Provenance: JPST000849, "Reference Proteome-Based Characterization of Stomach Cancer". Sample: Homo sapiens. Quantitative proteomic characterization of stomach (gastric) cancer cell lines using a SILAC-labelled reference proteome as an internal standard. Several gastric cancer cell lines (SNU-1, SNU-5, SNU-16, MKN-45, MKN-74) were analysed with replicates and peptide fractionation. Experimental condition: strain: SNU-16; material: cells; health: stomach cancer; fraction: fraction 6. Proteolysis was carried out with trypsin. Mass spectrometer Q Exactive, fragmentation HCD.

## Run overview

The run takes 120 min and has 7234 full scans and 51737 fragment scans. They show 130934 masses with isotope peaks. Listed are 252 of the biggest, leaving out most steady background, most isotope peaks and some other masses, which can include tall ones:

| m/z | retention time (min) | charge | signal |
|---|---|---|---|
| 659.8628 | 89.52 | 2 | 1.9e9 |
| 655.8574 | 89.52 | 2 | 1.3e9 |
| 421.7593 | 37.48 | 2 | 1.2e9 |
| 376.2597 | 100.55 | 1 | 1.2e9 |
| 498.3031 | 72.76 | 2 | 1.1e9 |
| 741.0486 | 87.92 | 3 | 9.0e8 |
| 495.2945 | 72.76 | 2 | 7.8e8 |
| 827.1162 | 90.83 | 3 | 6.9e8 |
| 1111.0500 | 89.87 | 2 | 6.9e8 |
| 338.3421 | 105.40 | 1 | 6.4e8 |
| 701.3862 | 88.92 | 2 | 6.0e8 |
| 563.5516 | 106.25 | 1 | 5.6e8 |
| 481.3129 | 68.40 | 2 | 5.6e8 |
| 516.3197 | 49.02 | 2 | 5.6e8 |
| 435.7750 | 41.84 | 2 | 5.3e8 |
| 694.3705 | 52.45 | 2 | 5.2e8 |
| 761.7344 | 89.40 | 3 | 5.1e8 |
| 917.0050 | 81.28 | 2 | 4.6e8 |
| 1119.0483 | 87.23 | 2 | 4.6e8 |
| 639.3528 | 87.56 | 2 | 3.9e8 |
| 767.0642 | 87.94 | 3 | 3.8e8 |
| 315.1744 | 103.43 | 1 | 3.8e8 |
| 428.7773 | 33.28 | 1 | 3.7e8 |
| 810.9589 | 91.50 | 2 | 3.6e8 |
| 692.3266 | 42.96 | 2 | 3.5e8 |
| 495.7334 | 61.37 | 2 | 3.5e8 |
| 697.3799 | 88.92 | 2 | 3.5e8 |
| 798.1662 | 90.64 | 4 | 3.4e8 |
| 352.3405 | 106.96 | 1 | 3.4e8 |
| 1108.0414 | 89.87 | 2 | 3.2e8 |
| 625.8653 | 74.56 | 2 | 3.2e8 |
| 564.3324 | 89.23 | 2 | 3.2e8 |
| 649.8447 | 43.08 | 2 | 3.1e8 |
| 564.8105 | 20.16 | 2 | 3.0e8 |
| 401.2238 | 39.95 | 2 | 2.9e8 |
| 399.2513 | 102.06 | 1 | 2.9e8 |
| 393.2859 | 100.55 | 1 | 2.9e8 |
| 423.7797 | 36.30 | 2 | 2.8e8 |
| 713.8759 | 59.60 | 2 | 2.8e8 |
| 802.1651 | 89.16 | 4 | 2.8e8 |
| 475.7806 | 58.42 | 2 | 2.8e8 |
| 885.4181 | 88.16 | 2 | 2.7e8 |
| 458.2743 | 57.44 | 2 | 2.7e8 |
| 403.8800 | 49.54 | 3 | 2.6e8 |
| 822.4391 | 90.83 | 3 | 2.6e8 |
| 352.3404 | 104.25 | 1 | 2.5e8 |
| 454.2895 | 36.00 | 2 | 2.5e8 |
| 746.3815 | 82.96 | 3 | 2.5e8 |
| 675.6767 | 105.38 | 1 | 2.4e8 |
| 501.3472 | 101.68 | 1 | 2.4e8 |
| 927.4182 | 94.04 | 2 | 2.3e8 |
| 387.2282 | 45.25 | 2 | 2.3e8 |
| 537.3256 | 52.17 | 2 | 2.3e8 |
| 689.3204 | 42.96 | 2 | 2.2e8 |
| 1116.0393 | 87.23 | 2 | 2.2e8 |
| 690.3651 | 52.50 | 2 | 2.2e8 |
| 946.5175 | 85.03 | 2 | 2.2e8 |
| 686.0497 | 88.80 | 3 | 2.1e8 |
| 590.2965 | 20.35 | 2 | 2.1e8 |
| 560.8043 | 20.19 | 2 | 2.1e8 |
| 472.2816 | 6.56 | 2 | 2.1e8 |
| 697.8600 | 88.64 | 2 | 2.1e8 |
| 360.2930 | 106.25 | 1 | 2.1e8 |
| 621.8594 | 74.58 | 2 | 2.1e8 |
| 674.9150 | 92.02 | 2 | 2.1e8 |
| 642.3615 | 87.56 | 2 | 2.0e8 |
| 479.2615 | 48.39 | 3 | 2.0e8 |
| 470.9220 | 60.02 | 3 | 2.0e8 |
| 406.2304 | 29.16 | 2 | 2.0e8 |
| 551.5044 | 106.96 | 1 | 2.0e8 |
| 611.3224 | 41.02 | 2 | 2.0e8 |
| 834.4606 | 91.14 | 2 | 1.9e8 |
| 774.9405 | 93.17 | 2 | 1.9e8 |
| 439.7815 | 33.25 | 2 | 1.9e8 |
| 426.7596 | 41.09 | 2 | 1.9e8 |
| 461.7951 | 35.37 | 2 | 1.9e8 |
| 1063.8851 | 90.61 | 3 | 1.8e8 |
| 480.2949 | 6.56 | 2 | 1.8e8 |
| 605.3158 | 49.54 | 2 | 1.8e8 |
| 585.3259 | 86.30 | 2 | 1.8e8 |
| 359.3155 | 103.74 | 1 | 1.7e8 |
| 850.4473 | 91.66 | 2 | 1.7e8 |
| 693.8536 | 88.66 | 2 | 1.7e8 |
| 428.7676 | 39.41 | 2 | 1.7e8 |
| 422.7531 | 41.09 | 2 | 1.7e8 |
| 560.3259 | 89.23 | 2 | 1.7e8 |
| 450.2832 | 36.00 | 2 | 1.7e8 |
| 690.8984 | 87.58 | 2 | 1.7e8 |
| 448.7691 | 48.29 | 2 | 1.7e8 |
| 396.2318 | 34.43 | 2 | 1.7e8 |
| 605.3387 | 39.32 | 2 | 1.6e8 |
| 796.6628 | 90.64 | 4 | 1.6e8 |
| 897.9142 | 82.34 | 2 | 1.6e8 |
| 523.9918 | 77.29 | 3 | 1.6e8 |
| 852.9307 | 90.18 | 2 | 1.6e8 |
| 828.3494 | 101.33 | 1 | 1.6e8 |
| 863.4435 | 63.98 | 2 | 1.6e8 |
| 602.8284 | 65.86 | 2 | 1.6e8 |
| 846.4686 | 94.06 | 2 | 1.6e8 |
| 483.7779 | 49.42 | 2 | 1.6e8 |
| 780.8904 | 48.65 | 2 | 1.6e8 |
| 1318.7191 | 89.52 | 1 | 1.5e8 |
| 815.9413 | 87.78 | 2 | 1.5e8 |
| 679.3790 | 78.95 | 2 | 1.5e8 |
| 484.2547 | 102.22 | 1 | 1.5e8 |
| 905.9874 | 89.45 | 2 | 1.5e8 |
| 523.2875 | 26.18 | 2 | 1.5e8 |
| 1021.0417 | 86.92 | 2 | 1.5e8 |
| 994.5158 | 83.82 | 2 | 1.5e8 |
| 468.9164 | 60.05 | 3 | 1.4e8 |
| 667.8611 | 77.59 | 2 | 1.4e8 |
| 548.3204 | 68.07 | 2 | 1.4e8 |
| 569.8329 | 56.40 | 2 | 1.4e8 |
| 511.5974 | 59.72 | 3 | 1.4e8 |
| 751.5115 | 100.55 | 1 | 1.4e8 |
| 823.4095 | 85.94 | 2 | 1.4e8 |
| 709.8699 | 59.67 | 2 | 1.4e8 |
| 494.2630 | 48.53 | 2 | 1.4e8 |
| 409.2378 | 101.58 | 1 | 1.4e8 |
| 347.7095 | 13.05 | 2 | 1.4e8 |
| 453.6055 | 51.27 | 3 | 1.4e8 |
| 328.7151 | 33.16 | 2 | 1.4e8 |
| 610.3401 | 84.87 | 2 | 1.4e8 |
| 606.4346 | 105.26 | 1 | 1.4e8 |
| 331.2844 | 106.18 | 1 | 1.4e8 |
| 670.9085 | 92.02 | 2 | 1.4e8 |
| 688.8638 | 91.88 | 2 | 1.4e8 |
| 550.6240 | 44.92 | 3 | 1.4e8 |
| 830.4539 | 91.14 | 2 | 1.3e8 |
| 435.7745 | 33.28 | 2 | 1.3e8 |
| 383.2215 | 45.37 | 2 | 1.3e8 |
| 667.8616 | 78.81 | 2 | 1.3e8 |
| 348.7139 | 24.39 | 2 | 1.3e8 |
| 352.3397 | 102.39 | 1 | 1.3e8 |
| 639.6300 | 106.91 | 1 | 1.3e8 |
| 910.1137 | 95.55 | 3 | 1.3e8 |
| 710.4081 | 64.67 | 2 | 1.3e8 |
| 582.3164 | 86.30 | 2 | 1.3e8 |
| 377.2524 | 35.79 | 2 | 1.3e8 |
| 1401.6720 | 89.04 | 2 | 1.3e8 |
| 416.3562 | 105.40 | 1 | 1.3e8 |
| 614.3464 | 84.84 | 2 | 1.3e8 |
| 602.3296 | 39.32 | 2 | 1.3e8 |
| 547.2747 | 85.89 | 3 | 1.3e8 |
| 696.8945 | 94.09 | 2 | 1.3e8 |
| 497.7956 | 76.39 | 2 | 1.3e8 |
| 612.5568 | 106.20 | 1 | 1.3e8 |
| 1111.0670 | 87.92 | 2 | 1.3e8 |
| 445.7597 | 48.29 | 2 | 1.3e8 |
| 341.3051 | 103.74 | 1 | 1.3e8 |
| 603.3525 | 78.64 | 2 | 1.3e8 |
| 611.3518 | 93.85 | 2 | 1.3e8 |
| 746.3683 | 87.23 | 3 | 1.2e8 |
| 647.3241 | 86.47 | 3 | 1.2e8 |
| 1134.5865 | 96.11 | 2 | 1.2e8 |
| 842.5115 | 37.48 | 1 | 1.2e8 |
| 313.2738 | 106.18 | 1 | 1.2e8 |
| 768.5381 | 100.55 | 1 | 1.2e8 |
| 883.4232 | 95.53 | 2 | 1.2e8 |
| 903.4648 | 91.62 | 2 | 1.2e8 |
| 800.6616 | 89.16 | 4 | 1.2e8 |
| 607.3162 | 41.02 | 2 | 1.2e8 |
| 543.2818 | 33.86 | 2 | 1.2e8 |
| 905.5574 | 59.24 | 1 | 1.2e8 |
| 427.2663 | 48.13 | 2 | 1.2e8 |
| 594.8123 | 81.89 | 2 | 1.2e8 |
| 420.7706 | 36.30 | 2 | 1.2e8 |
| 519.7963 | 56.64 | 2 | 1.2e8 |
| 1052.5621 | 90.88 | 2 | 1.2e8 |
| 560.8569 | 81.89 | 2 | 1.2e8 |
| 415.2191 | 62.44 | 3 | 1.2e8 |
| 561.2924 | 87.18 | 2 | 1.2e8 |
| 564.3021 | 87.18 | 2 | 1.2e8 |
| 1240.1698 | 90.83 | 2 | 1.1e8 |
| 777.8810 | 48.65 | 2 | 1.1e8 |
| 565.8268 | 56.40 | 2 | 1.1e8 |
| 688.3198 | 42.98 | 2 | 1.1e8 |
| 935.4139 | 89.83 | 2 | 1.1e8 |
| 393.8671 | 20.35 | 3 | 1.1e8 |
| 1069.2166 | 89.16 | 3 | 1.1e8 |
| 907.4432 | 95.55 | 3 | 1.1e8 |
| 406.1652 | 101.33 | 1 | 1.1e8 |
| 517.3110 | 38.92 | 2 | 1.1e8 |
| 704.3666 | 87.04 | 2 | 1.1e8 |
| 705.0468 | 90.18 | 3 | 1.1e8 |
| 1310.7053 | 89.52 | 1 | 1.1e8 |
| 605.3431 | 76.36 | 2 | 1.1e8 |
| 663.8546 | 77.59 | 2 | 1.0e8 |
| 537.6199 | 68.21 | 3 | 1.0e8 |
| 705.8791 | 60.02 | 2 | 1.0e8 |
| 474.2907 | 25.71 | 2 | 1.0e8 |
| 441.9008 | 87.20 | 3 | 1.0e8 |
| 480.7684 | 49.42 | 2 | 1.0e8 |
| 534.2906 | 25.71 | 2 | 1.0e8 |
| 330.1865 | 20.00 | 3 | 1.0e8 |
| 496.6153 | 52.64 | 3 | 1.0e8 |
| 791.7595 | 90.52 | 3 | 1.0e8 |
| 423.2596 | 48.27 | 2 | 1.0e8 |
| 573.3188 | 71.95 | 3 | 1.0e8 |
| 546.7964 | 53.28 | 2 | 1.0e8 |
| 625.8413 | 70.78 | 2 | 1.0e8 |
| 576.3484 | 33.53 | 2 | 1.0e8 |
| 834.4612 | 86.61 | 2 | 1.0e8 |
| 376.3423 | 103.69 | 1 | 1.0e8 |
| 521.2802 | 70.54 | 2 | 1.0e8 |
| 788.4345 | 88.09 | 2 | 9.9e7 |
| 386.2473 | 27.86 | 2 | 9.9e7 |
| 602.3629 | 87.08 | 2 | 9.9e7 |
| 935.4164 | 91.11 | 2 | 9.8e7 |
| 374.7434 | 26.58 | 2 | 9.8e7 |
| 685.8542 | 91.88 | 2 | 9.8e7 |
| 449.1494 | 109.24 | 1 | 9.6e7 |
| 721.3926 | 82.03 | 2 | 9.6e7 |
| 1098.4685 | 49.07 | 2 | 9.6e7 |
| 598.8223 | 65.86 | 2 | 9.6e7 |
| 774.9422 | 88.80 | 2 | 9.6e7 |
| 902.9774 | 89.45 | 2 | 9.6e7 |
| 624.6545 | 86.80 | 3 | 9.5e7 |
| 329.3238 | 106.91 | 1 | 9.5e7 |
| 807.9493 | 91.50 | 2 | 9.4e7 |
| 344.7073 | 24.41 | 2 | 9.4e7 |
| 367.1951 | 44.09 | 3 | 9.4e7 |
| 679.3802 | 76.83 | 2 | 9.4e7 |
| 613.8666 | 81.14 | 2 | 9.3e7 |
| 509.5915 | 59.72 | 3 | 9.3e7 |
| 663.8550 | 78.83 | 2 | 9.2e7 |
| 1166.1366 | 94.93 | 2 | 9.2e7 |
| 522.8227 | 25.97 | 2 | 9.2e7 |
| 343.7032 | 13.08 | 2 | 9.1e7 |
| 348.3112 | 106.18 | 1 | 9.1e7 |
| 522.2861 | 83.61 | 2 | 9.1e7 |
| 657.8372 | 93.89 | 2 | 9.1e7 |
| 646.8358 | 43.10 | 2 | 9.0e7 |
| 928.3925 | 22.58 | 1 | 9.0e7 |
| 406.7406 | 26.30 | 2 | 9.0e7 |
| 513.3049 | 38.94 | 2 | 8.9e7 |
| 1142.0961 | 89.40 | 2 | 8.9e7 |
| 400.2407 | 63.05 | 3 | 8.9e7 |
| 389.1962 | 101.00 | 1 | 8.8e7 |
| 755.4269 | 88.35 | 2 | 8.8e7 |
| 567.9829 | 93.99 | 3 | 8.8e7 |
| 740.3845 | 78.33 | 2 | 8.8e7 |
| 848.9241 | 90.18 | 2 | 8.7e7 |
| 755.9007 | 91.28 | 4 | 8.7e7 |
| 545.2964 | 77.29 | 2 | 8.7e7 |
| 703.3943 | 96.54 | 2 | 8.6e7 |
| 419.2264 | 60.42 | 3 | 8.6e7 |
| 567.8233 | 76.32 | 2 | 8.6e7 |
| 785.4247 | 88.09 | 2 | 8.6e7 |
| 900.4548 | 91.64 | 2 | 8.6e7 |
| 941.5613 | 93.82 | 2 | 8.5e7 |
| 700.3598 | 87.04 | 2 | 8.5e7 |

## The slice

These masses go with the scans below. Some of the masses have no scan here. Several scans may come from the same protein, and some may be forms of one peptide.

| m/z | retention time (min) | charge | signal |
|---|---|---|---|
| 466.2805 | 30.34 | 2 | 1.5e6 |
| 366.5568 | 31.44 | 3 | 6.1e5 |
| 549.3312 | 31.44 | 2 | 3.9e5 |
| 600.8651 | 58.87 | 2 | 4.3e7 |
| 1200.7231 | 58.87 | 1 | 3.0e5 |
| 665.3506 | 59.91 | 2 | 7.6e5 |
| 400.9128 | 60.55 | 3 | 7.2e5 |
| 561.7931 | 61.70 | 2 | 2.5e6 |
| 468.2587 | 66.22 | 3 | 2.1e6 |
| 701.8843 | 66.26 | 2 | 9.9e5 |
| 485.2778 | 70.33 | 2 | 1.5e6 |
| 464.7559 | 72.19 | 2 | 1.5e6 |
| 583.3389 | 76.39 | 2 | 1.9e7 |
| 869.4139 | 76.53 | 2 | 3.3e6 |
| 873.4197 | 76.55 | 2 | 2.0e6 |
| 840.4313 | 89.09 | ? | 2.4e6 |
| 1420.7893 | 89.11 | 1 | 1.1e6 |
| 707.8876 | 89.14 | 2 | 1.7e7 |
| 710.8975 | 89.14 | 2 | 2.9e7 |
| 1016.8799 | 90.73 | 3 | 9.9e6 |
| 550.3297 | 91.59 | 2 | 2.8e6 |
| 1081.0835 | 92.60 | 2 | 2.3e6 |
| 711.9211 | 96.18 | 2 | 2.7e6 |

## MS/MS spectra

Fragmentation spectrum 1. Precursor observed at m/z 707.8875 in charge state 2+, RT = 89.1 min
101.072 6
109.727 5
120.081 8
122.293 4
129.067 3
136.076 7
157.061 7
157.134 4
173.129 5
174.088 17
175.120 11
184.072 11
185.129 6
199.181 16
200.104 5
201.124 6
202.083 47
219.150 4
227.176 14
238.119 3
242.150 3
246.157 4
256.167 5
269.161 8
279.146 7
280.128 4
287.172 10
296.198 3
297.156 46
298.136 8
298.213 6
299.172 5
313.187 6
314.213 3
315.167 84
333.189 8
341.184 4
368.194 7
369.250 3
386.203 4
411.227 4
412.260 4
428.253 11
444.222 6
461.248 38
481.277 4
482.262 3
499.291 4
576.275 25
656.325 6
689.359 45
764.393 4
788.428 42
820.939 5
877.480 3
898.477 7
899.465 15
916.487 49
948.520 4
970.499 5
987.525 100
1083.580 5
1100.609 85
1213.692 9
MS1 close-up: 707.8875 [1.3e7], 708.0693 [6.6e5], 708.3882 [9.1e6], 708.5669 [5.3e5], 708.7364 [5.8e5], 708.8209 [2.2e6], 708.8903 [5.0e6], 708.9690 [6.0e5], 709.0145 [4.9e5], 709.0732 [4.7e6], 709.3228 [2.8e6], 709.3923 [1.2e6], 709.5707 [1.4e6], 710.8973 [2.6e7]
Candidate: NSILAQVLDQSAR (prob. 0.99)
Source protein: Programmed cell death protein 5 (PDCD5, O14737)
Explained peaks: 175.120 [y1]; 246.157 [y2]; 333.189 [y3]; 461.248 [y4]; 576.275 [y5]; 689.359 [y6]; 788.428 [y7]; 916.487 [y8]; 987.525 [y9]; 1100.609 [y10]; 1213.692 [y11]; 202.083 [b2]; 315.167 [b3]; 428.253 [b4]; 499.291 [b5]; 444.222 [y4-NH3]; 386.203 [y7-NH3++]; 898.477 [y8-H2O]; 899.465 [y8-NH3]; 970.499 [y9-NH3]; 1083.580 [y10-NH3]; 184.072 [b2-H2O]; 297.156 [b3-H2O]; 411.227 [b4-NH3]; 481.277 [b5-H2O]; 482.262 [b5-NH3]; 174.088 [a2]; 287.172 [a3]; 157.134 [internal LA-CO]; 173.129 [internal SI-CO]; 185.129 [internal LA]; 199.181 [internal IL-CO]; 200.104 [internal AQ]; 201.124 [internal SI]; 227.176 [internal IL]; 298.213 [internal ILA]; 299.172 [internal AQV]; 313.187 [internal LAQ]; 412.260 [internal LAQV]; 101.072 [Imm-Q]

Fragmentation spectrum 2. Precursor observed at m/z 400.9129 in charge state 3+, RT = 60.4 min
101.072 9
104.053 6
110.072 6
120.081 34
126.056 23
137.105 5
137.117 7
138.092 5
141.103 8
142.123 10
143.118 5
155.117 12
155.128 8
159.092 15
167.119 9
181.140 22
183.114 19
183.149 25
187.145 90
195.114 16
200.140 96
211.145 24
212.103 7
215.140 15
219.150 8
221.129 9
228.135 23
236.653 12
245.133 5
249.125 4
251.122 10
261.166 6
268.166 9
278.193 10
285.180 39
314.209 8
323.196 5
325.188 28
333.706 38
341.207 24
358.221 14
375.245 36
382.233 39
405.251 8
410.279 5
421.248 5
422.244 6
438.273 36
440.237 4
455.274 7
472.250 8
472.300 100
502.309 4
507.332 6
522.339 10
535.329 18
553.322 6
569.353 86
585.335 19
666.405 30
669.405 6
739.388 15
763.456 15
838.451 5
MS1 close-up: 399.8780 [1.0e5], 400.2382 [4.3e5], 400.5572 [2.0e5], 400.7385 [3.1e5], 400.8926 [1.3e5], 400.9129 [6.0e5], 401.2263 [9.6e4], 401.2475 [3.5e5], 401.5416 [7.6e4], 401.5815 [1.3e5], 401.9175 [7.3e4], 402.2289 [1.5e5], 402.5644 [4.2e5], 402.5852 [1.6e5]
Candidate: NLPLPPPPPPR(+6.02) (prob. 0.99)
Source protein: Heterogeneous nuclear ribonucleoprotein K (HNRNPK, P61978)
Explained peaks: 181.140 [y1]; 278.193 [y2]; 375.245 [y3]; 472.300 [y4]; 236.653 [y4++]; 569.353 [y5]; 285.180 [y5++]; 666.405 [y6]; 333.706 [y6++]; 763.456 [y7]; 382.233 [y7++]; 228.135 [b2]; 325.188 [b3]; 438.273 [b4]; 535.329 [b5]; 261.166 [y2-NH3]; 358.221 [y3-NH3]; 455.274 [y4-NH3]; 421.248 [b4-NH3]; 200.140 [a2]; 410.279 [a4]; 507.332 [a5]; 167.119 [internal PP-CO]; 183.149 [internal LP-CO]; 195.114 [internal PP]; 211.145 [internal LP]; 405.251 [internal PLPP]

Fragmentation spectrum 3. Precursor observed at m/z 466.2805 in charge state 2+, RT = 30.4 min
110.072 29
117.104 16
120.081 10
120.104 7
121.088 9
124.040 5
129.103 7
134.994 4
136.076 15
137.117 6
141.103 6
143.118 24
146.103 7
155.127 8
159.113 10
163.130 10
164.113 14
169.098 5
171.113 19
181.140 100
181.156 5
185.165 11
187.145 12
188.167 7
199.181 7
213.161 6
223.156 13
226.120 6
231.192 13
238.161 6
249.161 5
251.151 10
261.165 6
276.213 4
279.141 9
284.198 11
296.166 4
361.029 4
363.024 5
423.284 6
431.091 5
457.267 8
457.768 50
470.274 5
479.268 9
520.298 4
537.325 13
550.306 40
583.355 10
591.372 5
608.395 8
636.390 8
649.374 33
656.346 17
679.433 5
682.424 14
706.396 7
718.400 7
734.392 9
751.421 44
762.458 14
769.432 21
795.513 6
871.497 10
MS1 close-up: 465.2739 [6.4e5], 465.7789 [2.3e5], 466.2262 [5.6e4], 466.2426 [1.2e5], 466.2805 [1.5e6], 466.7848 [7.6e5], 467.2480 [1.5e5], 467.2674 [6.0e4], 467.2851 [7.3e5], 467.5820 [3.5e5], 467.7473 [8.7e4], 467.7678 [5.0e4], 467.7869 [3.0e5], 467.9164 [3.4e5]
Candidate: R(+6.02)LFNVDR(+6.02) (prob. 0.99)
Source protein: Proteasome subunit alpha type-3 (PSMA3, P25788)
Explained peaks: 181.140 [y1]; 296.166 [y2]; 656.346 [y5]; 769.432 [y6]; 276.213 [b2]; 423.284 [b3]; 537.325 [b4]; 636.390 [b5]; 751.421 [b6]; 163.130 [y1-H2O]; 164.113 [y1-NH3]; 279.141 [y2-NH3]; 520.298 [b4-NH3]; 734.392 [b6-NH3]; 608.395 [a5]; 457.768 [parent-NH3++]; 120.081 [Imm-F]

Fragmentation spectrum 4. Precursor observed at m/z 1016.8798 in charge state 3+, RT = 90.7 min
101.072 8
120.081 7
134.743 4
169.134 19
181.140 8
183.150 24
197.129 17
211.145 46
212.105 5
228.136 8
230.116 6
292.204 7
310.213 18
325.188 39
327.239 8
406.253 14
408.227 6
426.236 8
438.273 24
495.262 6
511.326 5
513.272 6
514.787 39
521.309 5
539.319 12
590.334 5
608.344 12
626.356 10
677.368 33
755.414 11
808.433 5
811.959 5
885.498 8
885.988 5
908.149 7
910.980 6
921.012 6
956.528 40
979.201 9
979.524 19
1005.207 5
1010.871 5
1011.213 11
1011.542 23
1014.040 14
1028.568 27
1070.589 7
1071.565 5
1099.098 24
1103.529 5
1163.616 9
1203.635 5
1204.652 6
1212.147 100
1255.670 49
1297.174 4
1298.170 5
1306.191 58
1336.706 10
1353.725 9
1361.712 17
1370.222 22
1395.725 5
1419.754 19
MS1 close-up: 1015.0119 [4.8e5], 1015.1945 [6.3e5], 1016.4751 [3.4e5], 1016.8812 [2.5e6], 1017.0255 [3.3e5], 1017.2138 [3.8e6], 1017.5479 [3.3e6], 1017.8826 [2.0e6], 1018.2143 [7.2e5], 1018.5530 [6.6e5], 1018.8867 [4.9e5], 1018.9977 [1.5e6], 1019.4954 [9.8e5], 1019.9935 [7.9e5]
Candidate: LPVQTSPEGLDAAFIGVPLDTGTSNR(+6.02)PGAR(+6.02) (prob. 0.99)
Source protein: Guanidino acid hydrolase, mitochondrial (AGMAT, Q9BSE5)
Explained peaks: 181.140 [y1]; 406.253 [y4]; 1028.568 [y10]; 514.787 [y10++]; 1353.725 [y13]; 677.368 [y13++]; 755.414 [y15++]; 811.959 [y16++]; 885.498 [y17++]; 921.012 [y18++]; 956.528 [y19++]; 1014.040 [y20++]; 1070.589 [y21++]; 1099.098 [y22++]; 1163.616 [y23++]; 1212.147 [y24++]; 1255.670 [y25++]; 1306.191 [y26++]; 1370.222 [y27++]; 1419.754 [y28++]; 211.145 [b2]; 310.213 [b3]; 438.273 [b4]; 539.319 [b5]; 626.356 [b6]; 1011.542 [y10-NH3]; 1336.706 [y13-NH3]; 1203.635 [y24-NH3++]; 1297.174 [y26-H2O++]; 292.204 [b3-H2O]; 521.309 [b5-H2O]; 608.344 [b6-H2O]; 1361.712 [b27-H2O++]; 183.150 [a2]; 511.326 [a5]; 1010.871 [parent-H2O+++]; 1011.213 [parent-NH3+++]; 169.134 [internal PV-CO]; 197.129 [internal PV]; 212.105 [internal QT-H2O]; 228.136 [internal VQ]; 230.116 [internal QT]; 325.188 [internal PVQ]; 426.236 [internal PVQT]; 513.272 [internal PVQTS]; 101.072 [Imm-Q]; 120.081 [Imm-F]

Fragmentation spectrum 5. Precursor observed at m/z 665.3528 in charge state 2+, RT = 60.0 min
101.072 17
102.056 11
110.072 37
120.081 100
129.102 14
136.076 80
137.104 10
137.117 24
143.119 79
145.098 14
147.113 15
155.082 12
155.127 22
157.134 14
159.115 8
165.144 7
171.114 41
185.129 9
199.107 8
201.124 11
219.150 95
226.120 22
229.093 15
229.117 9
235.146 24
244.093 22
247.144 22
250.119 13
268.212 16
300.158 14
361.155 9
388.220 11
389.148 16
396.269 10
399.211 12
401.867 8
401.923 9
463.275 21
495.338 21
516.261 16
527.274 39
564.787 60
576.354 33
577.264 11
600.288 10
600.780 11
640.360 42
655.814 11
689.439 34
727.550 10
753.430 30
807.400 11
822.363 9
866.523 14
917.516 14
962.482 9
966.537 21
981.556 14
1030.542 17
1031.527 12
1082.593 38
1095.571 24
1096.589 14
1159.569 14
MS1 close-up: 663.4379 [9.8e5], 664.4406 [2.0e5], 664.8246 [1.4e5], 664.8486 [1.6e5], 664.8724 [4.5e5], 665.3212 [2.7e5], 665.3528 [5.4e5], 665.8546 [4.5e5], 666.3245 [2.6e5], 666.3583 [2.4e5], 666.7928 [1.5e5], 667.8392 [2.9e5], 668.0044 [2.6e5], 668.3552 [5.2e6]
Candidate: AVENYLIQM(+15.99)AR(+6.02) (prob. 0.99)
Source protein: Programmed cell death protein 5 (PDCD5, O14737)
Explained peaks: 399.211 [y3]; 527.274 [y4]; 640.360 [y5]; 753.430 [y6]; 1030.542 [y8]; 1159.569 [y9]; 171.114 [b2]; 300.158 [b3]; 577.264 [b5]; 235.146 [y2-NH3]; 463.275 [y4-CH4SO]; 576.354 [y5-CH4SO]; 689.439 [y6-CH4SO]; 143.119 [a2]; 101.072 [Imm-Q]; 102.056 [Imm-E]; 136.076 [Imm-Y]

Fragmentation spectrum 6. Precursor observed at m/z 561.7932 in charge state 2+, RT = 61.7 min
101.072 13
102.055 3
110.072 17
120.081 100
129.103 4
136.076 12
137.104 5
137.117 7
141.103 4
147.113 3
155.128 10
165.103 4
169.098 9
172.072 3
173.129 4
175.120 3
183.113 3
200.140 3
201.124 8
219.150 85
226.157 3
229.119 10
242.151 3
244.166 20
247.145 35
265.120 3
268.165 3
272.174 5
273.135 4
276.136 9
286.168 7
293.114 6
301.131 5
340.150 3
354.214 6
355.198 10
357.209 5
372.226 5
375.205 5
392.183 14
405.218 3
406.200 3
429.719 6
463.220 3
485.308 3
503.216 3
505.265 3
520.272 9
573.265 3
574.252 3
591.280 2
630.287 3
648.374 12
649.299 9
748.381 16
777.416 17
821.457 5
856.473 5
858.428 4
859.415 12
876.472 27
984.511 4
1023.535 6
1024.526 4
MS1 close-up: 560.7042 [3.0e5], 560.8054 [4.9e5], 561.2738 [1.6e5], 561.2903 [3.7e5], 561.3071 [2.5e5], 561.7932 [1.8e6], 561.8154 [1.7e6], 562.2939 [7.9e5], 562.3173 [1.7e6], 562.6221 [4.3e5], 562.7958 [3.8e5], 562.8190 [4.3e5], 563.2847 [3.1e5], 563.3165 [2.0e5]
Candidate: VFQVEYAMK(+8.01) (prob. 0.99)
Source protein: Proteasome subunit alpha type-3 (PSMA3, P25788)
Explained peaks: 155.128 [y1]; 286.168 [y2]; 357.209 [y3]; 520.272 [y4]; 748.381 [y6]; 247.145 [b2]; 375.205 [b3]; 137.117 [y1-H2O]; 858.428 [y7-H2O]; 859.415 [y7-NH3]; 429.719 [y7-H2O++]; 219.150 [a2]; 201.124 [internal VE-CO]; 229.119 [internal VE]; 265.120 [internal EY-CO]; 276.136 [internal FQ]; 293.114 [internal EY]; 392.183 [internal VEY]; 463.220 [internal VEYA]; 101.072 [Imm-Q]; 102.055 [Imm-E]; 120.081 [Imm-F]; 136.076 [Imm-Y]

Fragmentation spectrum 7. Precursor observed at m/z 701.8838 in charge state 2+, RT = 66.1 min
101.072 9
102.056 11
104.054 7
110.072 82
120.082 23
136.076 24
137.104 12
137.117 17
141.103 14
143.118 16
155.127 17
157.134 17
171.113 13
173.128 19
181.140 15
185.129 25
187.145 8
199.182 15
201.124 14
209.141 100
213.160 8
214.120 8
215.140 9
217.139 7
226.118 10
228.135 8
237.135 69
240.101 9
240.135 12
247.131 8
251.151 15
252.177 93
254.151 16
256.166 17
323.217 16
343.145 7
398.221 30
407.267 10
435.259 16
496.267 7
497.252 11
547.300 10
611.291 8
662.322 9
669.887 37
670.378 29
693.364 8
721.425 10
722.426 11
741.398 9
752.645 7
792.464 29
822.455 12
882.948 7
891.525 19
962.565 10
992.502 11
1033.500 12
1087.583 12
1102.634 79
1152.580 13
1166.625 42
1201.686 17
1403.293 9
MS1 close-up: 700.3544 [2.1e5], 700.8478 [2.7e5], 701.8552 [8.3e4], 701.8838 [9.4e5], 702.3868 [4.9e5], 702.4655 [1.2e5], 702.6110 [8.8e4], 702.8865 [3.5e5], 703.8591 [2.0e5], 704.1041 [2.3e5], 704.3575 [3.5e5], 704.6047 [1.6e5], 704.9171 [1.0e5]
Candidate: HVGM(+15.99)AVAGLLADAR(+6.02) (prob. 0.99)
Source protein: Proteasome subunit alpha type-3 (PSMA3, P25788)
Explained peaks: 181.140 [y1]; 252.177 [y2]; 721.425 [y7]; 792.464 [y8]; 891.525 [y9]; 962.565 [y10]; 1166.625 [y12]; 237.135 [b2]; 611.291 [b6]; 1102.634 [y12-CH4SO]; 547.300 [b6-CH4SO]; 1087.583 [b12-CH4SO]; 209.141 [a2]; 693.364 [parent-NH3++]; 228.135 [internal VAG]; 104.054 [Imm-M]; 110.072 [Imm-H]

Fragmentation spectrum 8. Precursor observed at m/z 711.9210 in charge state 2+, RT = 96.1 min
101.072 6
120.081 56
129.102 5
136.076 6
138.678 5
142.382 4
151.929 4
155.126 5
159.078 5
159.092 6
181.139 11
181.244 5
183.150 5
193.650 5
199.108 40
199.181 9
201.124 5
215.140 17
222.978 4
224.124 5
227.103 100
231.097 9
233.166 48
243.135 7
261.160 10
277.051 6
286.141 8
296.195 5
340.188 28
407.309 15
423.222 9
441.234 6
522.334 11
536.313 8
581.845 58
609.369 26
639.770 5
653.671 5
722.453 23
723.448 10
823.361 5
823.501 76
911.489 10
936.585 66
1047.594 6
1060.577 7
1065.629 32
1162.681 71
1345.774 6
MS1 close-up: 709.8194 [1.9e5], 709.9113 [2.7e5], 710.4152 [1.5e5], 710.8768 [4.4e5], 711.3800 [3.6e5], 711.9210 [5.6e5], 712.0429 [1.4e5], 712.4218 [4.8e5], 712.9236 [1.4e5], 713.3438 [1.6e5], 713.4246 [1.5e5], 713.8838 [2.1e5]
Candidate: FIPEITISDILR(+6.02) (prob. 0.99)
Source protein: L-2-hydroxyglutarate dehydrogenase, mitochondrial (L2HGDH, Q9H9P8)
Explained peaks: 181.139 [y1]; 407.309 [y3]; 522.334 [y4]; 609.369 [y5]; 722.453 [y6]; 823.501 [y7]; 936.585 [y8]; 1065.629 [y9]; 1162.681 [y10]; 581.845 [y10++]; 261.160 [b2]; 233.166 [a2]; 199.108 [internal PE-CO]; 201.124 [internal IS]; 215.140 [internal IT]; 227.103 [internal PE]; 243.135 [internal EI]; 340.188 [internal IPE]; 441.234 [internal PEIT]; 120.081 [Imm-F]

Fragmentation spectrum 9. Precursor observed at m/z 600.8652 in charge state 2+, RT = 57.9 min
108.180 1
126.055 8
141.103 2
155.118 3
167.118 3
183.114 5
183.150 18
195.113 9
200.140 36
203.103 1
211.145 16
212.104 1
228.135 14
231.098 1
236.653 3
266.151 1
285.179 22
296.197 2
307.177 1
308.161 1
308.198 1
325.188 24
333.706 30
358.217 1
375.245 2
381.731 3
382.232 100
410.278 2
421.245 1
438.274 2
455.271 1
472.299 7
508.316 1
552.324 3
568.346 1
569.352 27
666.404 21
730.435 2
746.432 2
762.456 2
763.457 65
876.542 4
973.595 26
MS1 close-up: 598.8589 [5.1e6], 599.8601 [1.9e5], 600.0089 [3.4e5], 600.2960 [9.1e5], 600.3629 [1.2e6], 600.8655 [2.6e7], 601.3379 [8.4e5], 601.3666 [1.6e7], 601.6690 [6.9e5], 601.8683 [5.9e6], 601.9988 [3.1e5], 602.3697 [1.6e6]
The same neutral mass as scan 2, in a different charge state, but 2 min earlier. Shared peaks include scan 2's y3, y4, y5, y5++, y6, y6++, y7 and y7++.
Candidate: NLPLPPPPPPR(+6.02) (prob. 0.99)
Source protein: Heterogeneous nuclear ribonucleoprotein K (HNRNPK, P61978)
Explained peaks: 375.245 [y3]; 472.299 [y4]; 569.352 [y5]; 285.179 [y5++]; 666.404 [y6]; 333.706 [y6++]; 763.457 [y7]; 382.232 [y7++]; 876.542 [y8]; 973.595 [y9]; 228.135 [b2]; 325.188 [b3]; 438.274 [b4]; 358.217 [y3-NH3]; 455.271 [y4-NH3]; 552.324 [y5-NH3]; 746.432 [y7-NH3]; 307.177 [b3-H2O]; 308.161 [b3-NH3]; 421.245 [b4-NH3]; 200.140 [a2]; 410.278 [a4]; 167.118 [internal PP-CO]; 183.150 [internal LP-CO]; 195.113 [internal PP]; 211.145 [internal LP]; 308.198 [internal PLP]

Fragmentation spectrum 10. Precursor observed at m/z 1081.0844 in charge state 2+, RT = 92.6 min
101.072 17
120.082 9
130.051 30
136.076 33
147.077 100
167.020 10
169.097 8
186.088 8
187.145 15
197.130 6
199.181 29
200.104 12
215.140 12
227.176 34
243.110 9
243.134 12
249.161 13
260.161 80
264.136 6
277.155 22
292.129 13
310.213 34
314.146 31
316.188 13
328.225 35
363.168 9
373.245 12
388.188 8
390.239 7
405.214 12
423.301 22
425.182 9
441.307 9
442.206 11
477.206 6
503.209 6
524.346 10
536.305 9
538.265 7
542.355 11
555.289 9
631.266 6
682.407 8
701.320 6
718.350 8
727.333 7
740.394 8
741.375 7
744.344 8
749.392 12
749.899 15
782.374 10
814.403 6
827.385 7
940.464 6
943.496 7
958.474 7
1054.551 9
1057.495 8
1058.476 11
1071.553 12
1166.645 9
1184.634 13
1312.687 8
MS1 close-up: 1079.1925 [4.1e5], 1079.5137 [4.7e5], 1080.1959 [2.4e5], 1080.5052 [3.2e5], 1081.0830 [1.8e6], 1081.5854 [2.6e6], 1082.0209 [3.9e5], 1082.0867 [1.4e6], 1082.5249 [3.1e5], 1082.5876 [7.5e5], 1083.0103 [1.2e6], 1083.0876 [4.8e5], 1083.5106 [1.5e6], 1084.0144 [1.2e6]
Candidate: IITITGTQDQIQNAQYLLQ (prob. 0.99)
Source protein: Heterogeneous nuclear ribonucleoprotein K (HNRNPK, P61978)
Explained peaks: 147.077 [y1]; 260.161 [y2]; 373.245 [y3]; 536.305 [y4]; 227.176 [b2]; 328.225 [b3]; 441.307 [b4]; 542.355 [b5]; 943.496 [b9]; 1071.553 [b10]; 1184.634 [b11]; 1312.687 [b12]; 130.051 [y1-NH3]; 243.134 [y2-NH3]; 310.213 [b3-H2O]; 423.301 [b4-H2O]; 524.346 [b5-H2O]; 682.407 [b7-H2O]; 1054.551 [b10-NH3]; 1166.645 [b11-H2O]; 199.181 [a2]; 186.088 [internal NA]; 187.145 [internal IT-CO]; 197.130 [internal IT-H2O]; 200.104 [internal AQ]; 215.140 [internal IT]; 243.110 [internal QN]; 249.161 [internal YL-CO]; 264.136 [internal QY-CO]; 277.155 [internal YL]; 292.129 [internal QY]; 314.146 [internal QNA]; 316.188 [internal TIT]; 363.168 [internal AQY]; 390.239 [internal YLL]; 405.214 [internal QYL]; 442.206 [internal QNAQ]; 477.206 [internal NAQY]; 101.072 [Imm-Q]; 136.076 [Imm-Y]

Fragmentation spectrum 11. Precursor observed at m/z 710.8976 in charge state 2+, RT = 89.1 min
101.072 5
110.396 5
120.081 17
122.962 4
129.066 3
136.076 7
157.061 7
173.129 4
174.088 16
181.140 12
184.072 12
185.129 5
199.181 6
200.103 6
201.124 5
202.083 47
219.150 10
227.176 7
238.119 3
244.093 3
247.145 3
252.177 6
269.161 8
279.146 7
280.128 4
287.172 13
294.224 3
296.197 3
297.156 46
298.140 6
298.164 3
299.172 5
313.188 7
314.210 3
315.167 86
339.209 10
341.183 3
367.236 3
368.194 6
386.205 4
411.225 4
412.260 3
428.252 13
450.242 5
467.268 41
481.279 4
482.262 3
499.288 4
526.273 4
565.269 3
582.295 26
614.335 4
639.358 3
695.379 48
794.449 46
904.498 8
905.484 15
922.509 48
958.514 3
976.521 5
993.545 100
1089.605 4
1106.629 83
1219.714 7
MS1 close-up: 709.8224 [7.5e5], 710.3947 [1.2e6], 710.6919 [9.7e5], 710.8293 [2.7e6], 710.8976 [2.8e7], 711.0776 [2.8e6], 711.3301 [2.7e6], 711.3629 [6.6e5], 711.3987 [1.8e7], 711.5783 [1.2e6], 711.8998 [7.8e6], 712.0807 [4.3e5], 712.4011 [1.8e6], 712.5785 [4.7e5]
Compared with scan 1, this peptide measures about 6.02 Da heavier. Shared peaks include scan 1's b2, b3, b4 and b5. Shifted by that mass: that scan's y1 to 181.140, y2 to 252.177, y3 to 339.209, y4 to 467.268, y5 to 582.295.
Candidate: NSILAQVLDQSAR(+6.02) (prob. 0.99)
Source protein: Programmed cell death protein 5 (PDCD5, O14737)
Explained peaks: 181.140 [y1]; 252.177 [y2]; 339.209 [y3]; 467.268 [y4]; 582.295 [y5]; 695.379 [y6]; 794.449 [y7]; 922.509 [y8]; 993.545 [y9]; 1106.629 [y10]; 1219.714 [y11]; 202.083 [b2]; 315.167 [b3]; 428.252 [b4]; 499.288 [b5]; 450.242 [y4-NH3]; 565.269 [y5-NH3]; 904.498 [y8-H2O]; 905.484 [y8-NH3]; 976.521 [y9-NH3]; 1089.605 [y10-NH3]; 184.072 [b2-H2O]; 297.156 [b3-H2O]; 298.140 [b3-NH3]; 411.225 [b4-NH3]; 481.279 [b5-H2O]; 482.262 [b5-NH3]; 174.088 [a2]; 287.172 [a3]; 173.129 [internal SI-CO]; 185.129 [internal LA]; 199.181 [internal IL-CO]; 200.103 [internal AQ]; 201.124 [internal SI]; 227.176 [internal IL]; 244.093 [internal DQ]; 296.197 [internal SIL-H2O]; 299.172 [internal AQV]; 313.188 [internal LAQ]; 314.210 [internal SIL]; 412.260 [internal LAQV]; 101.072 [Imm-Q]

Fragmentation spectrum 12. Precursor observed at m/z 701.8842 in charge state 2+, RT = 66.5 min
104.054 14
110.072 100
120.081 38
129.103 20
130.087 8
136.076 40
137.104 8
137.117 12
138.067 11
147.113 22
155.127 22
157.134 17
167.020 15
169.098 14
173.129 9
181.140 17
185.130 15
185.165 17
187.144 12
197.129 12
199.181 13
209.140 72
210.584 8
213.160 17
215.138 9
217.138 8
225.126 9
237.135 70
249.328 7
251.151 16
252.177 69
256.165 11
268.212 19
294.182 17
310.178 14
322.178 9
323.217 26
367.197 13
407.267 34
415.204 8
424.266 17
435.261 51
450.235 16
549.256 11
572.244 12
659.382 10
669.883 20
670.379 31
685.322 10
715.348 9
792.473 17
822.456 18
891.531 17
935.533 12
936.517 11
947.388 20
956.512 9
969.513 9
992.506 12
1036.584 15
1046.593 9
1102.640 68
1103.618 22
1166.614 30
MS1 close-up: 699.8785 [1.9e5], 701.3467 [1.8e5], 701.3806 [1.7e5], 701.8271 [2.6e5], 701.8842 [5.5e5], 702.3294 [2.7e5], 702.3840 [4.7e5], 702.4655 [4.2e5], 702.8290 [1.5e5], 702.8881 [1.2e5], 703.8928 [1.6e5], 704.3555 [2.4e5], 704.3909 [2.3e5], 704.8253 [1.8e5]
Same precursor as scan 7 and at about the same time. Shared peaks include scan 7's b2, y1, y2, y8, y9 and y12.
Candidate: HVGM(+15.99)AVAGLLADAR(+6.02) (prob. 0.60) / none of these (prob. 0.40)
Source protein: Proteasome subunit alpha type-3 (PSMA3, P25788), if the peptide is right
Explained peaks: 181.140 [y1]; 252.177 [y2]; 367.197 [y3]; 792.473 [y8]; 891.531 [y9]; 1166.614 [y12]; 237.135 [b2]; 1102.640 [y12-CH4SO]; 209.140 [a2]; 669.883 [parent-CH4SO++]; 104.054 [Imm-M]; 110.072 [Imm-H]; 670.379 [parent-CH4SO++ isotope]

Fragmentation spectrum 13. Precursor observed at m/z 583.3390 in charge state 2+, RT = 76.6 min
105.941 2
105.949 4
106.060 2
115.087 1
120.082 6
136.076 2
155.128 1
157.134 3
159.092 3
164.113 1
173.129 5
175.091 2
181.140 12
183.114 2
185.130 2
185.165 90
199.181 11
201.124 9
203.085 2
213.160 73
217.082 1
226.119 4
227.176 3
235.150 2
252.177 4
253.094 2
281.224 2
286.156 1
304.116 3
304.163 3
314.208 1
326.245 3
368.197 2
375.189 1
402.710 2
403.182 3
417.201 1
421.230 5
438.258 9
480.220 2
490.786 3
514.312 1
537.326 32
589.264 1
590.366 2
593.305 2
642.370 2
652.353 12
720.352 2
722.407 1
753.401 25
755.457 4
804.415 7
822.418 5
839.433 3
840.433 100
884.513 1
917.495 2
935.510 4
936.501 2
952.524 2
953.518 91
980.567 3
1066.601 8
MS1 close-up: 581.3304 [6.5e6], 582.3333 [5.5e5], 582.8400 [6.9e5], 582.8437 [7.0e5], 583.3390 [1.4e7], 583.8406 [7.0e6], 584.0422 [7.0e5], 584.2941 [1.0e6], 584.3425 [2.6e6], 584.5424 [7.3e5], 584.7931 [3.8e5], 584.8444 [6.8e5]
Candidate: VLISTDVWAR(+6.02) (prob. 0.99)
Source protein: Eukaryotic initiation factor 4A-III (EIF4A3, P38919)
Explained peaks: 181.140 [y1]; 252.177 [y2]; 438.258 [y3]; 537.326 [y4]; 652.353 [y5]; 753.401 [y6]; 840.433 [y7]; 953.518 [y8]; 1066.601 [y9]; 213.160 [b2]; 326.245 [b3]; 164.113 [y1-NH3]; 235.150 [y2-NH3]; 421.230 [y3-NH3]; 368.197 [y6-H2O++]; 822.418 [y7-H2O]; 935.510 [y8-H2O]; 185.165 [a2]; 173.129 [internal IS-CO]; 183.114 [internal IS-H2O]; 199.181 [internal LI-CO]; 201.124 [internal IS]; 217.082 [internal TD]; 227.176 [internal LI]; 286.156 [internal VW]; 304.116 [internal STD]; 314.208 [internal LIS]; 403.182 [internal STDV]; 417.201 [internal ISTD]; 159.092 [Imm-W]

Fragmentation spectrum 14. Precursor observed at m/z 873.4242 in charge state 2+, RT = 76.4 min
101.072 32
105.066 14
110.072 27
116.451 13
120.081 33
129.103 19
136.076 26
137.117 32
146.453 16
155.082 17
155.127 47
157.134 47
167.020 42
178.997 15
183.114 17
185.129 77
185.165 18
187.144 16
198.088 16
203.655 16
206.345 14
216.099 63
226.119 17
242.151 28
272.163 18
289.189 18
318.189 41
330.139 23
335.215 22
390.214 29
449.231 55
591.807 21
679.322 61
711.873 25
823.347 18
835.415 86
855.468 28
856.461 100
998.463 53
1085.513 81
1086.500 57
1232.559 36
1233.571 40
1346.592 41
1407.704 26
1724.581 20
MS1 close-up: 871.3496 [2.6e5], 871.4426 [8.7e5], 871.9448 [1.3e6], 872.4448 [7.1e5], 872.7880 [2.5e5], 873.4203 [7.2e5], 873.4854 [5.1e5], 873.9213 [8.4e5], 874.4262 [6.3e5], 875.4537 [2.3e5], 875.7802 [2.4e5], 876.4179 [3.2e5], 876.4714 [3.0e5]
Candidate: LASQNFSYGVTEMYK(+8.01) (prob. 0.99)
Source protein: L-2-hydroxyglutarate dehydrogenase, mitochondrial (L2HGDH, Q9H9P8)
Explained peaks: 155.127 [y1]; 318.189 [y2]; 449.231 [y3]; 679.322 [y5]; 835.415 [y7]; 998.463 [y8]; 1085.513 [y9]; 1232.559 [y10]; 1346.592 [y11]; 185.129 [b2]; 272.163 [b3]; 137.117 [y1-H2O]; 157.134 [a2]; 198.088 [internal SQ-H2O]; 216.099 [internal SQ]; 330.139 [internal SQN]; 101.072 [Imm-Q]; 120.081 [Imm-F]; 136.076 [Imm-Y]; 1233.571 [y10 isotope]

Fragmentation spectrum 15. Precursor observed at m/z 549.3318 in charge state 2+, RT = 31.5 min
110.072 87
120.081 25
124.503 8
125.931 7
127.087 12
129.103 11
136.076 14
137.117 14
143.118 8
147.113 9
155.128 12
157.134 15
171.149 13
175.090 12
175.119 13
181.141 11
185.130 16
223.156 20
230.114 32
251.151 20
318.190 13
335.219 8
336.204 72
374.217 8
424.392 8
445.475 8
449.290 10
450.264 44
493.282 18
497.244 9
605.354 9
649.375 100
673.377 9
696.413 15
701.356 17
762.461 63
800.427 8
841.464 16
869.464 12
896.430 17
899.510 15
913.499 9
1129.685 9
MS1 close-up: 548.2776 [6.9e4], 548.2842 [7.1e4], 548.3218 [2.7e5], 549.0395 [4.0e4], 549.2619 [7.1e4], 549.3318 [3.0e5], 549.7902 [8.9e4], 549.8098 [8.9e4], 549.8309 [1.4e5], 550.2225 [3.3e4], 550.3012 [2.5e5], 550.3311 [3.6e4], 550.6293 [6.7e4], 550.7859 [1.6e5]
Candidate: VVHLGVGTPGR(+6.02) (prob. 0.99)
Source protein: Protein CMSS1 (CMSS1, Q9BQ75)
Explained peaks: 181.141 [y1]; 335.219 [y3]; 493.282 [y5]; 649.375 [y7]; 762.461 [y8]; 899.510 [y9]; 450.264 [y9++]; 336.204 [b3]; 449.290 [b4]; 318.190 [b3-H2O]; 171.149 [a2]; 223.156 [internal HL-CO]; 251.151 [internal HL]; 110.072 [Imm-H]

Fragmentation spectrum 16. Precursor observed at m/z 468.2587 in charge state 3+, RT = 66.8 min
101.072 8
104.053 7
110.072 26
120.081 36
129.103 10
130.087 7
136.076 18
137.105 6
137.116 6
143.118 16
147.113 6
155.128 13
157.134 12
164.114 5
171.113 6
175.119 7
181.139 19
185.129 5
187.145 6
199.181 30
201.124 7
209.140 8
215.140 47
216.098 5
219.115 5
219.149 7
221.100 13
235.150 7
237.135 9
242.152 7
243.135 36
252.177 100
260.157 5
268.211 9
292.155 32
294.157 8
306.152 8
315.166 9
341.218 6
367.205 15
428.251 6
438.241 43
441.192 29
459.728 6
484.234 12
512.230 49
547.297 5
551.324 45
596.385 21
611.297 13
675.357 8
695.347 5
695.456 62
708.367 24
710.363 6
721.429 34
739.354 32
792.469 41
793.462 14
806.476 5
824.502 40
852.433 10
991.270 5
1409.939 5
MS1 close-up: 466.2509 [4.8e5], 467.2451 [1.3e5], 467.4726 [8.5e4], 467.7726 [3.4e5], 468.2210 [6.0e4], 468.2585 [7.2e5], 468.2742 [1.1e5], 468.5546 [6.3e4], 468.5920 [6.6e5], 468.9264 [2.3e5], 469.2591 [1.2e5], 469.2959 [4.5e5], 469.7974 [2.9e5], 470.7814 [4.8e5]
The same neutral mass as scan 7, at another charge. The peaks in common include that scan's b2, b6, y1, y2, y7 and y8.
Candidate: HVGM(+15.99)AVAGLLADAR(+6.02) (prob. 0.99)
Source protein: Proteasome subunit alpha type-3 (PSMA3, P25788)
Explained peaks: 181.139 [y1]; 252.177 [y2]; 367.205 [y3]; 438.241 [y4]; 551.324 [y5]; 721.429 [y7]; 792.469 [y8]; 237.135 [b2]; 294.157 [b3]; 441.192 [b4]; 221.100 [b4++]; 512.230 [b5]; 611.297 [b6]; 306.152 [b6++]; 739.354 [b8]; 852.433 [b9]; 164.114 [y1-NH3]; 235.150 [y2-NH3]; 547.297 [b6-CH4SO]; 675.357 [b8-CH4SO]; 209.140 [a2]; 484.234 [a5]; 143.118 [internal AV-CO]; 157.134 [internal LA-CO]; 171.113 [internal AV]; 185.129 [internal LA]; 242.152 [internal AVA]; 341.218 [internal VAGL]; 104.053 [Imm-M]; 110.072 [Imm-H]

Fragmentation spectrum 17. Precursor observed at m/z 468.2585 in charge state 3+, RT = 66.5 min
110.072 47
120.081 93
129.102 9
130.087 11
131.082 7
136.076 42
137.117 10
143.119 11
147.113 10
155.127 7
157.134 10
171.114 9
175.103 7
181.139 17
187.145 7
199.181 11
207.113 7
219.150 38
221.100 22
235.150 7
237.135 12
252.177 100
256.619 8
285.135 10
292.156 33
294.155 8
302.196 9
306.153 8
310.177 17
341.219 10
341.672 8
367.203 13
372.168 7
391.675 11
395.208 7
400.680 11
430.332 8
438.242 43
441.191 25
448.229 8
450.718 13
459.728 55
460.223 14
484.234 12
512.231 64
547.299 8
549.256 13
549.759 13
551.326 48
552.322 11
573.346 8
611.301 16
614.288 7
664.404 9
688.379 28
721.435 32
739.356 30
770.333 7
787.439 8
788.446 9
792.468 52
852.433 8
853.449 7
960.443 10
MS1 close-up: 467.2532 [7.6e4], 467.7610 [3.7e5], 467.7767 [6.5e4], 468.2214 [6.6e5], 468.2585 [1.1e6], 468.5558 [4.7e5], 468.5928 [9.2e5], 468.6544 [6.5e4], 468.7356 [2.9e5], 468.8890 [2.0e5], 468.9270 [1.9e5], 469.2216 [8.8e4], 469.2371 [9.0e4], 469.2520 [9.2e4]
The same precursor as scan 16 and at about the same time. Shared peaks include that scan's b9, y1, y2, y3, y4, y5, y7 and y8.
Candidate: HVGM(+15.99)AVAGLLADAR(+6.02) (prob. 0.99)
Source protein: Proteasome subunit alpha type-3 (PSMA3, P25788)
Explained peaks: 181.139 [y1]; 252.177 [y2]; 367.203 [y3]; 438.242 [y4]; 551.326 [y5]; 664.404 [y6]; 721.435 [y7]; 792.468 [y8]; 237.135 [b2]; 294.155 [b3]; 441.191 [b4]; 221.100 [b4++]; 512.231 [b5]; 256.619 [b5++]; 611.301 [b6]; 306.153 [b6++]; 341.672 [b7++]; 739.356 [b8]; 852.433 [b9]; 235.150 [y2-NH3]; 448.229 [b5-CH4SO]; 547.299 [b6-CH4SO]; 788.446 [b9-CH4SO]; 484.234 [a5]; 143.119 [internal AV-CO]; 171.114 [internal AV]; 341.219 [internal VAGL]; 110.072 [Imm-H]

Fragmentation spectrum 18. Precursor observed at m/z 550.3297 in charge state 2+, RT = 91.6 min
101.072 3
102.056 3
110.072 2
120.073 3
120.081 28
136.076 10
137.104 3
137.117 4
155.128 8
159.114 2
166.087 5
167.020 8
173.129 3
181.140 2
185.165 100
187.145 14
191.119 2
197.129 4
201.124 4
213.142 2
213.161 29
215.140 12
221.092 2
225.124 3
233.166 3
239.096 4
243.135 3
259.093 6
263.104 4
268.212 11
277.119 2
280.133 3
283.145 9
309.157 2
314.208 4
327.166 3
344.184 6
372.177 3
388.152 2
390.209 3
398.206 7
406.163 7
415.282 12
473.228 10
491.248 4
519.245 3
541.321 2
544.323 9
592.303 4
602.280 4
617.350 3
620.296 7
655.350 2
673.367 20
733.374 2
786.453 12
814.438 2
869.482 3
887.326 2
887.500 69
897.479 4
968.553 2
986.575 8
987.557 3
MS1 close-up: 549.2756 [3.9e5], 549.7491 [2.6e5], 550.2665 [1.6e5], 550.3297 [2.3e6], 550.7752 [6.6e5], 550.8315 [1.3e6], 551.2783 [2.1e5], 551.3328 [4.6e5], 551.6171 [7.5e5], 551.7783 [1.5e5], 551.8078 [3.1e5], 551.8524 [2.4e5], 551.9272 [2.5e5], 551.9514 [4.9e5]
Candidate: LVTLEEFLK(+8.01) (prob. 0.99)
Source protein: Nucleobindin-2 (NUCB2, P80303)
Explained peaks: 155.128 [y1]; 268.212 [y2]; 415.282 [y3]; 544.323 [y4]; 673.367 [y5]; 786.453 [y6]; 887.500 [y7]; 986.575 [y8]; 213.161 [b2]; 314.208 [b3]; 137.117 [y1-H2O]; 655.350 [y5-H2O]; 869.482 [y7-H2O]; 968.553 [y8-H2O]; 814.438 [b7-H2O]; 185.165 [a2]; 541.321 [parent-H2O++]; 173.129 [internal VT-CO]; 187.145 [internal TL-CO]; 197.129 [internal TL-H2O]; 201.124 [internal VT]; 215.140 [internal TL]; 225.124 [internal LE-H2O]; 243.135 [internal LE]; 259.093 [internal EE]; 277.119 [internal EF]; 344.184 [internal TLE]; 372.177 [internal LEE]; 388.152 [internal EEF-H2O]; 406.163 [internal EEF]; 473.228 [internal TLEE]; 519.245 [internal LEEF]; 102.056 [Imm-E]; 120.081 [Imm-F]

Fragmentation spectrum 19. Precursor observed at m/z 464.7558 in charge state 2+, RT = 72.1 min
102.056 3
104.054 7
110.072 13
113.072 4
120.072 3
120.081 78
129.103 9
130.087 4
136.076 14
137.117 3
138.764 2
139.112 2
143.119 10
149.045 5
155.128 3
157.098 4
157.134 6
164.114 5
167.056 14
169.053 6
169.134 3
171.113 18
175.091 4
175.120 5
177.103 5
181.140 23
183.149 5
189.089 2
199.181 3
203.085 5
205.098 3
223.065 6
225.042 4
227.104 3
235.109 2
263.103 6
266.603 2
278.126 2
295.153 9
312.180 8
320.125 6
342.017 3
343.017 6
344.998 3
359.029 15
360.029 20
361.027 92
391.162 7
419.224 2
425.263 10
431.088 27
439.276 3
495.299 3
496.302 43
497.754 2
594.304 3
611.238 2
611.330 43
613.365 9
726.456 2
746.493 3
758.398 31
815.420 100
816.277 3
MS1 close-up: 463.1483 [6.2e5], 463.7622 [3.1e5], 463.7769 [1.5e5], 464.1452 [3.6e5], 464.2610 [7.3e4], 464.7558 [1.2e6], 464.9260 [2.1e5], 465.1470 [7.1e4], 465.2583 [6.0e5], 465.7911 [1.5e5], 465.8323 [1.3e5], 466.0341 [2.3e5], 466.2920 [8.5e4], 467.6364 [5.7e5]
Candidate: IGFDAIMR(+6.02) (prob. 0.99)
Source protein: Protein transport protein Sec24D (SEC24D, O94855)
Explained peaks: 181.140 [y1]; 312.180 [y2]; 425.263 [y3]; 496.302 [y4]; 611.330 [y5]; 758.398 [y6]; 815.420 [y7]; 171.113 [b2]; 164.114 [y1-NH3]; 295.153 [y2-NH3]; 594.304 [y5-NH3]; 143.119 [a2]; 177.103 [internal GF-CO]; 205.098 [internal GF]; 235.109 [internal FD-CO]; 263.103 [internal FD]; 320.125 [internal GFD]; 391.162 [internal GFDA]; 104.054 [Imm-M]; 120.081 [Imm-F]

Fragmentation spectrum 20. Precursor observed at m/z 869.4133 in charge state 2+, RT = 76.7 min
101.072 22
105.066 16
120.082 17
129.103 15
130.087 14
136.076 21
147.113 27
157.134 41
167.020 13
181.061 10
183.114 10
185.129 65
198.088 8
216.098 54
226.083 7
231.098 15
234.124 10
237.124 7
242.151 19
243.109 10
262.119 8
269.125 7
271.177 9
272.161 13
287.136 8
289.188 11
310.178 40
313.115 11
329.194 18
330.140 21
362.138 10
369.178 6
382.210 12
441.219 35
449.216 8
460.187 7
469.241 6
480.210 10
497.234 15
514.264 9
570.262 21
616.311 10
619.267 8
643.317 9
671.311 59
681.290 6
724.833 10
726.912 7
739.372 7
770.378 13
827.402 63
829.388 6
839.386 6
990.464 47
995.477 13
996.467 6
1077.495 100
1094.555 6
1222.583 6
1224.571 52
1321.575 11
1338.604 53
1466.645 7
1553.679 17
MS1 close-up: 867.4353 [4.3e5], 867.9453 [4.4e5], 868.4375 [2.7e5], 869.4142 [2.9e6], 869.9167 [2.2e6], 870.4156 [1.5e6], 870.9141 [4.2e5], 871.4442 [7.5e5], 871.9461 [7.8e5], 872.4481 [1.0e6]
Against scan 14, this peptide measures about 8.02 Da lighter. Shared peaks include scan 14's b2 and b3. Moved by the same mass: that scan's y3 to 441.219, y5 to 671.311, y7 to 827.402, y8 to 990.464, y9 to 1077.495.
Candidate: LASQNFSYGVTEMYK (prob. 0.99)
Source protein: L-2-hydroxyglutarate dehydrogenase, mitochondrial (L2HGDH, Q9H9P8)
Explained peaks: 147.113 [y1]; 310.178 [y2]; 441.219 [y3]; 570.262 [y4]; 671.311 [y5]; 770.378 [y6]; 827.402 [y7]; 990.464 [y8]; 1077.495 [y9]; 1224.571 [y10]; 1338.604 [y11]; 185.129 [b2]; 272.161 [b3]; 514.264 [b5]; 129.103 [y1-H2O]; 130.087 [y1-NH3]; 1321.575 [y11-NH3]; 724.833 [y12-H2O++]; 382.210 [b4-H2O]; 497.234 [b5-NH3]; 643.317 [b6-H2O]; 157.134 [a2]; 198.088 [internal SQ-H2O]; 216.098 [internal SQ]; 231.098 [internal TE]; 234.124 [internal NF-CO]; 243.109 [internal QN]; 262.119 [internal NF]; 269.125 [internal ASQ-H2O]; 287.136 [internal ASQ]; 330.140 [internal SQN]; 362.138 [internal TEM]; 101.072 [Imm-Q]; 120.082 [Imm-F]; 136.076 [Imm-Y]

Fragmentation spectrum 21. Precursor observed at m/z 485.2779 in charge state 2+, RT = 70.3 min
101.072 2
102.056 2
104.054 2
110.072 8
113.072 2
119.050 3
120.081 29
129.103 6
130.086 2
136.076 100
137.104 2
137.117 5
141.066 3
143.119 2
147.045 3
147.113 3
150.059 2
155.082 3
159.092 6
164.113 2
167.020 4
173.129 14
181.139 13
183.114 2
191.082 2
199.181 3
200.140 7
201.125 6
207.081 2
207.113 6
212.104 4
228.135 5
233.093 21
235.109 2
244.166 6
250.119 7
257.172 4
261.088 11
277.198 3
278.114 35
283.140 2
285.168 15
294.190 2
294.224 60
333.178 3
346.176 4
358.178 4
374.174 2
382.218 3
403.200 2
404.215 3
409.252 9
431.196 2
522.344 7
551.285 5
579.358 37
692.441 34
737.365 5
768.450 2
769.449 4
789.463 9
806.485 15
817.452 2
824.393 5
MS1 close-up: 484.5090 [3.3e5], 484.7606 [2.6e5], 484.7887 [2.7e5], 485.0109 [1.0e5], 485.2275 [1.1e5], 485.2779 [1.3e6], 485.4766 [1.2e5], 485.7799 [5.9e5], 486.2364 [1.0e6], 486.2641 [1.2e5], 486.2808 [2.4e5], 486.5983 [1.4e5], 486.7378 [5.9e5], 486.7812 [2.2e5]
Candidate: YNLGLDLR(+6.02) (prob. 0.99)
Source protein: Glutamate dehydrogenase 2, mitochondrial (GLUD2, P49448) (or a close relative)
Explained peaks: 181.139 [y1]; 294.224 [y2]; 409.252 [y3]; 579.358 [y5]; 692.441 [y6]; 806.485 [y7]; 278.114 [b2]; 164.113 [y1-NH3]; 277.198 [y2-NH3]; 789.463 [y7-NH3]; 261.088 [b2-NH3]; 374.174 [b3-NH3]; 431.196 [b4-NH3]; 250.119 [a2]; 200.140 [internal NL-CO]; 228.135 [internal NL]; 136.076 [Imm-Y]

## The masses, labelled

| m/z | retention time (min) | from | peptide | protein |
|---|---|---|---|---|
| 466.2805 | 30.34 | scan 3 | R(+6.02)LFNVDR(+6.02) | PSMA3 |
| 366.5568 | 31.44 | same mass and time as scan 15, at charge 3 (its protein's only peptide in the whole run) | VVHLGVGTPGR(+6.02) | CMSS1 (rests on one peptide) |
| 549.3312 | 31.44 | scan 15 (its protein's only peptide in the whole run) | VVHLGVGTPGR(+6.02) | CMSS1 (rests on one peptide) |
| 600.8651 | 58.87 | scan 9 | NLPLPPPPPPR(+6.02) | HNRNPK |
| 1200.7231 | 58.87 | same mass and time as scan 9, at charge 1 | NLPLPPPPPPR(+6.02) | HNRNPK |
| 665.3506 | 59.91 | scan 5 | AVENYLIQM(+15.99)AR(+6.02) | PDCD5 |
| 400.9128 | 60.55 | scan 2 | NLPLPPPPPPR(+6.02) | HNRNPK |
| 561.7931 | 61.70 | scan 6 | VFQVEYAMK(+8.01) | PSMA3 |
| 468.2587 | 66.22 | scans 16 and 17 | HVGM(+15.99)AVAGLLADAR(+6.02) | PSMA3 |
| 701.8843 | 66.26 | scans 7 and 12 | HVGM(+15.99)AVAGLLADAR(+6.02) | PSMA3 |
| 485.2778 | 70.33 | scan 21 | YNLGLDLR(+6.02) | GLUD2 (or a close relative) |
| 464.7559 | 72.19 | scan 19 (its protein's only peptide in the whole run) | IGFDAIMR(+6.02) | SEC24D (rests on one peptide) |
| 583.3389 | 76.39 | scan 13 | VLISTDVWAR(+6.02) | EIF4A3 |
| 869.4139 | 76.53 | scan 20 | LASQNFSYGVTEMYK | L2HGDH |
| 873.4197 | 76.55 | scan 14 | LASQNFSYGVTEMYK(+8.01) | L2HGDH |
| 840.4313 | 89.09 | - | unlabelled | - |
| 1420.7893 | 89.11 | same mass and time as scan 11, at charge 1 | NSILAQVLDQSAR(+6.02) | PDCD5 |
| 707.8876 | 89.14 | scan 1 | NSILAQVLDQSAR | PDCD5 |
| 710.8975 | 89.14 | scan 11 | NSILAQVLDQSAR(+6.02) | PDCD5 |
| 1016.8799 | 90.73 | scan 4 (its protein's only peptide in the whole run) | LPVQTSPEGLDAAFIGVPLDTGTSNR(+6.02)PGAR(+6.02) | AGMAT (rests on one peptide) |
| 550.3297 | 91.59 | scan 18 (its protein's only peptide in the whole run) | LVTLEEFLK(+8.01) | NUCB2 (rests on one peptide) |
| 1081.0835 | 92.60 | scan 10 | IITITGTQDQIQNAQYLLQ | HNRNPK |
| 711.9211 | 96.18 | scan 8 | FIPEITISDILR(+6.02) | L2HGDH |

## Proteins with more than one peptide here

- Scans 1, 5 and 11: 2 peptides of Programmed cell death protein 5 (PDCD5, O14737). These scans cover residues 41-53 and 69-79 of its 125 residues.
- Scans 2, 9 and 10: 2 peptides of Heterogeneous nuclear ribonucleoprotein K (HNRNPK, P61978). These scans cover residues 306-316 and 434-452 of its 463 residues.
- Scans 3, 6, 7, 16 and 17: 3 peptides of Proteasome subunit alpha type-3 (PSMA3, P25788). These scans cover residues 21-29 and 66-86 of its 255 residues. Scan 12 may belong here too.
- Scans 8, 14 and 20: 2 peptides of L-2-hydroxyglutarate dehydrogenase, mitochondrial (L2HGDH, Q9H9P8). These scans cover residues 360-374 and 388-399 of its 463 residues.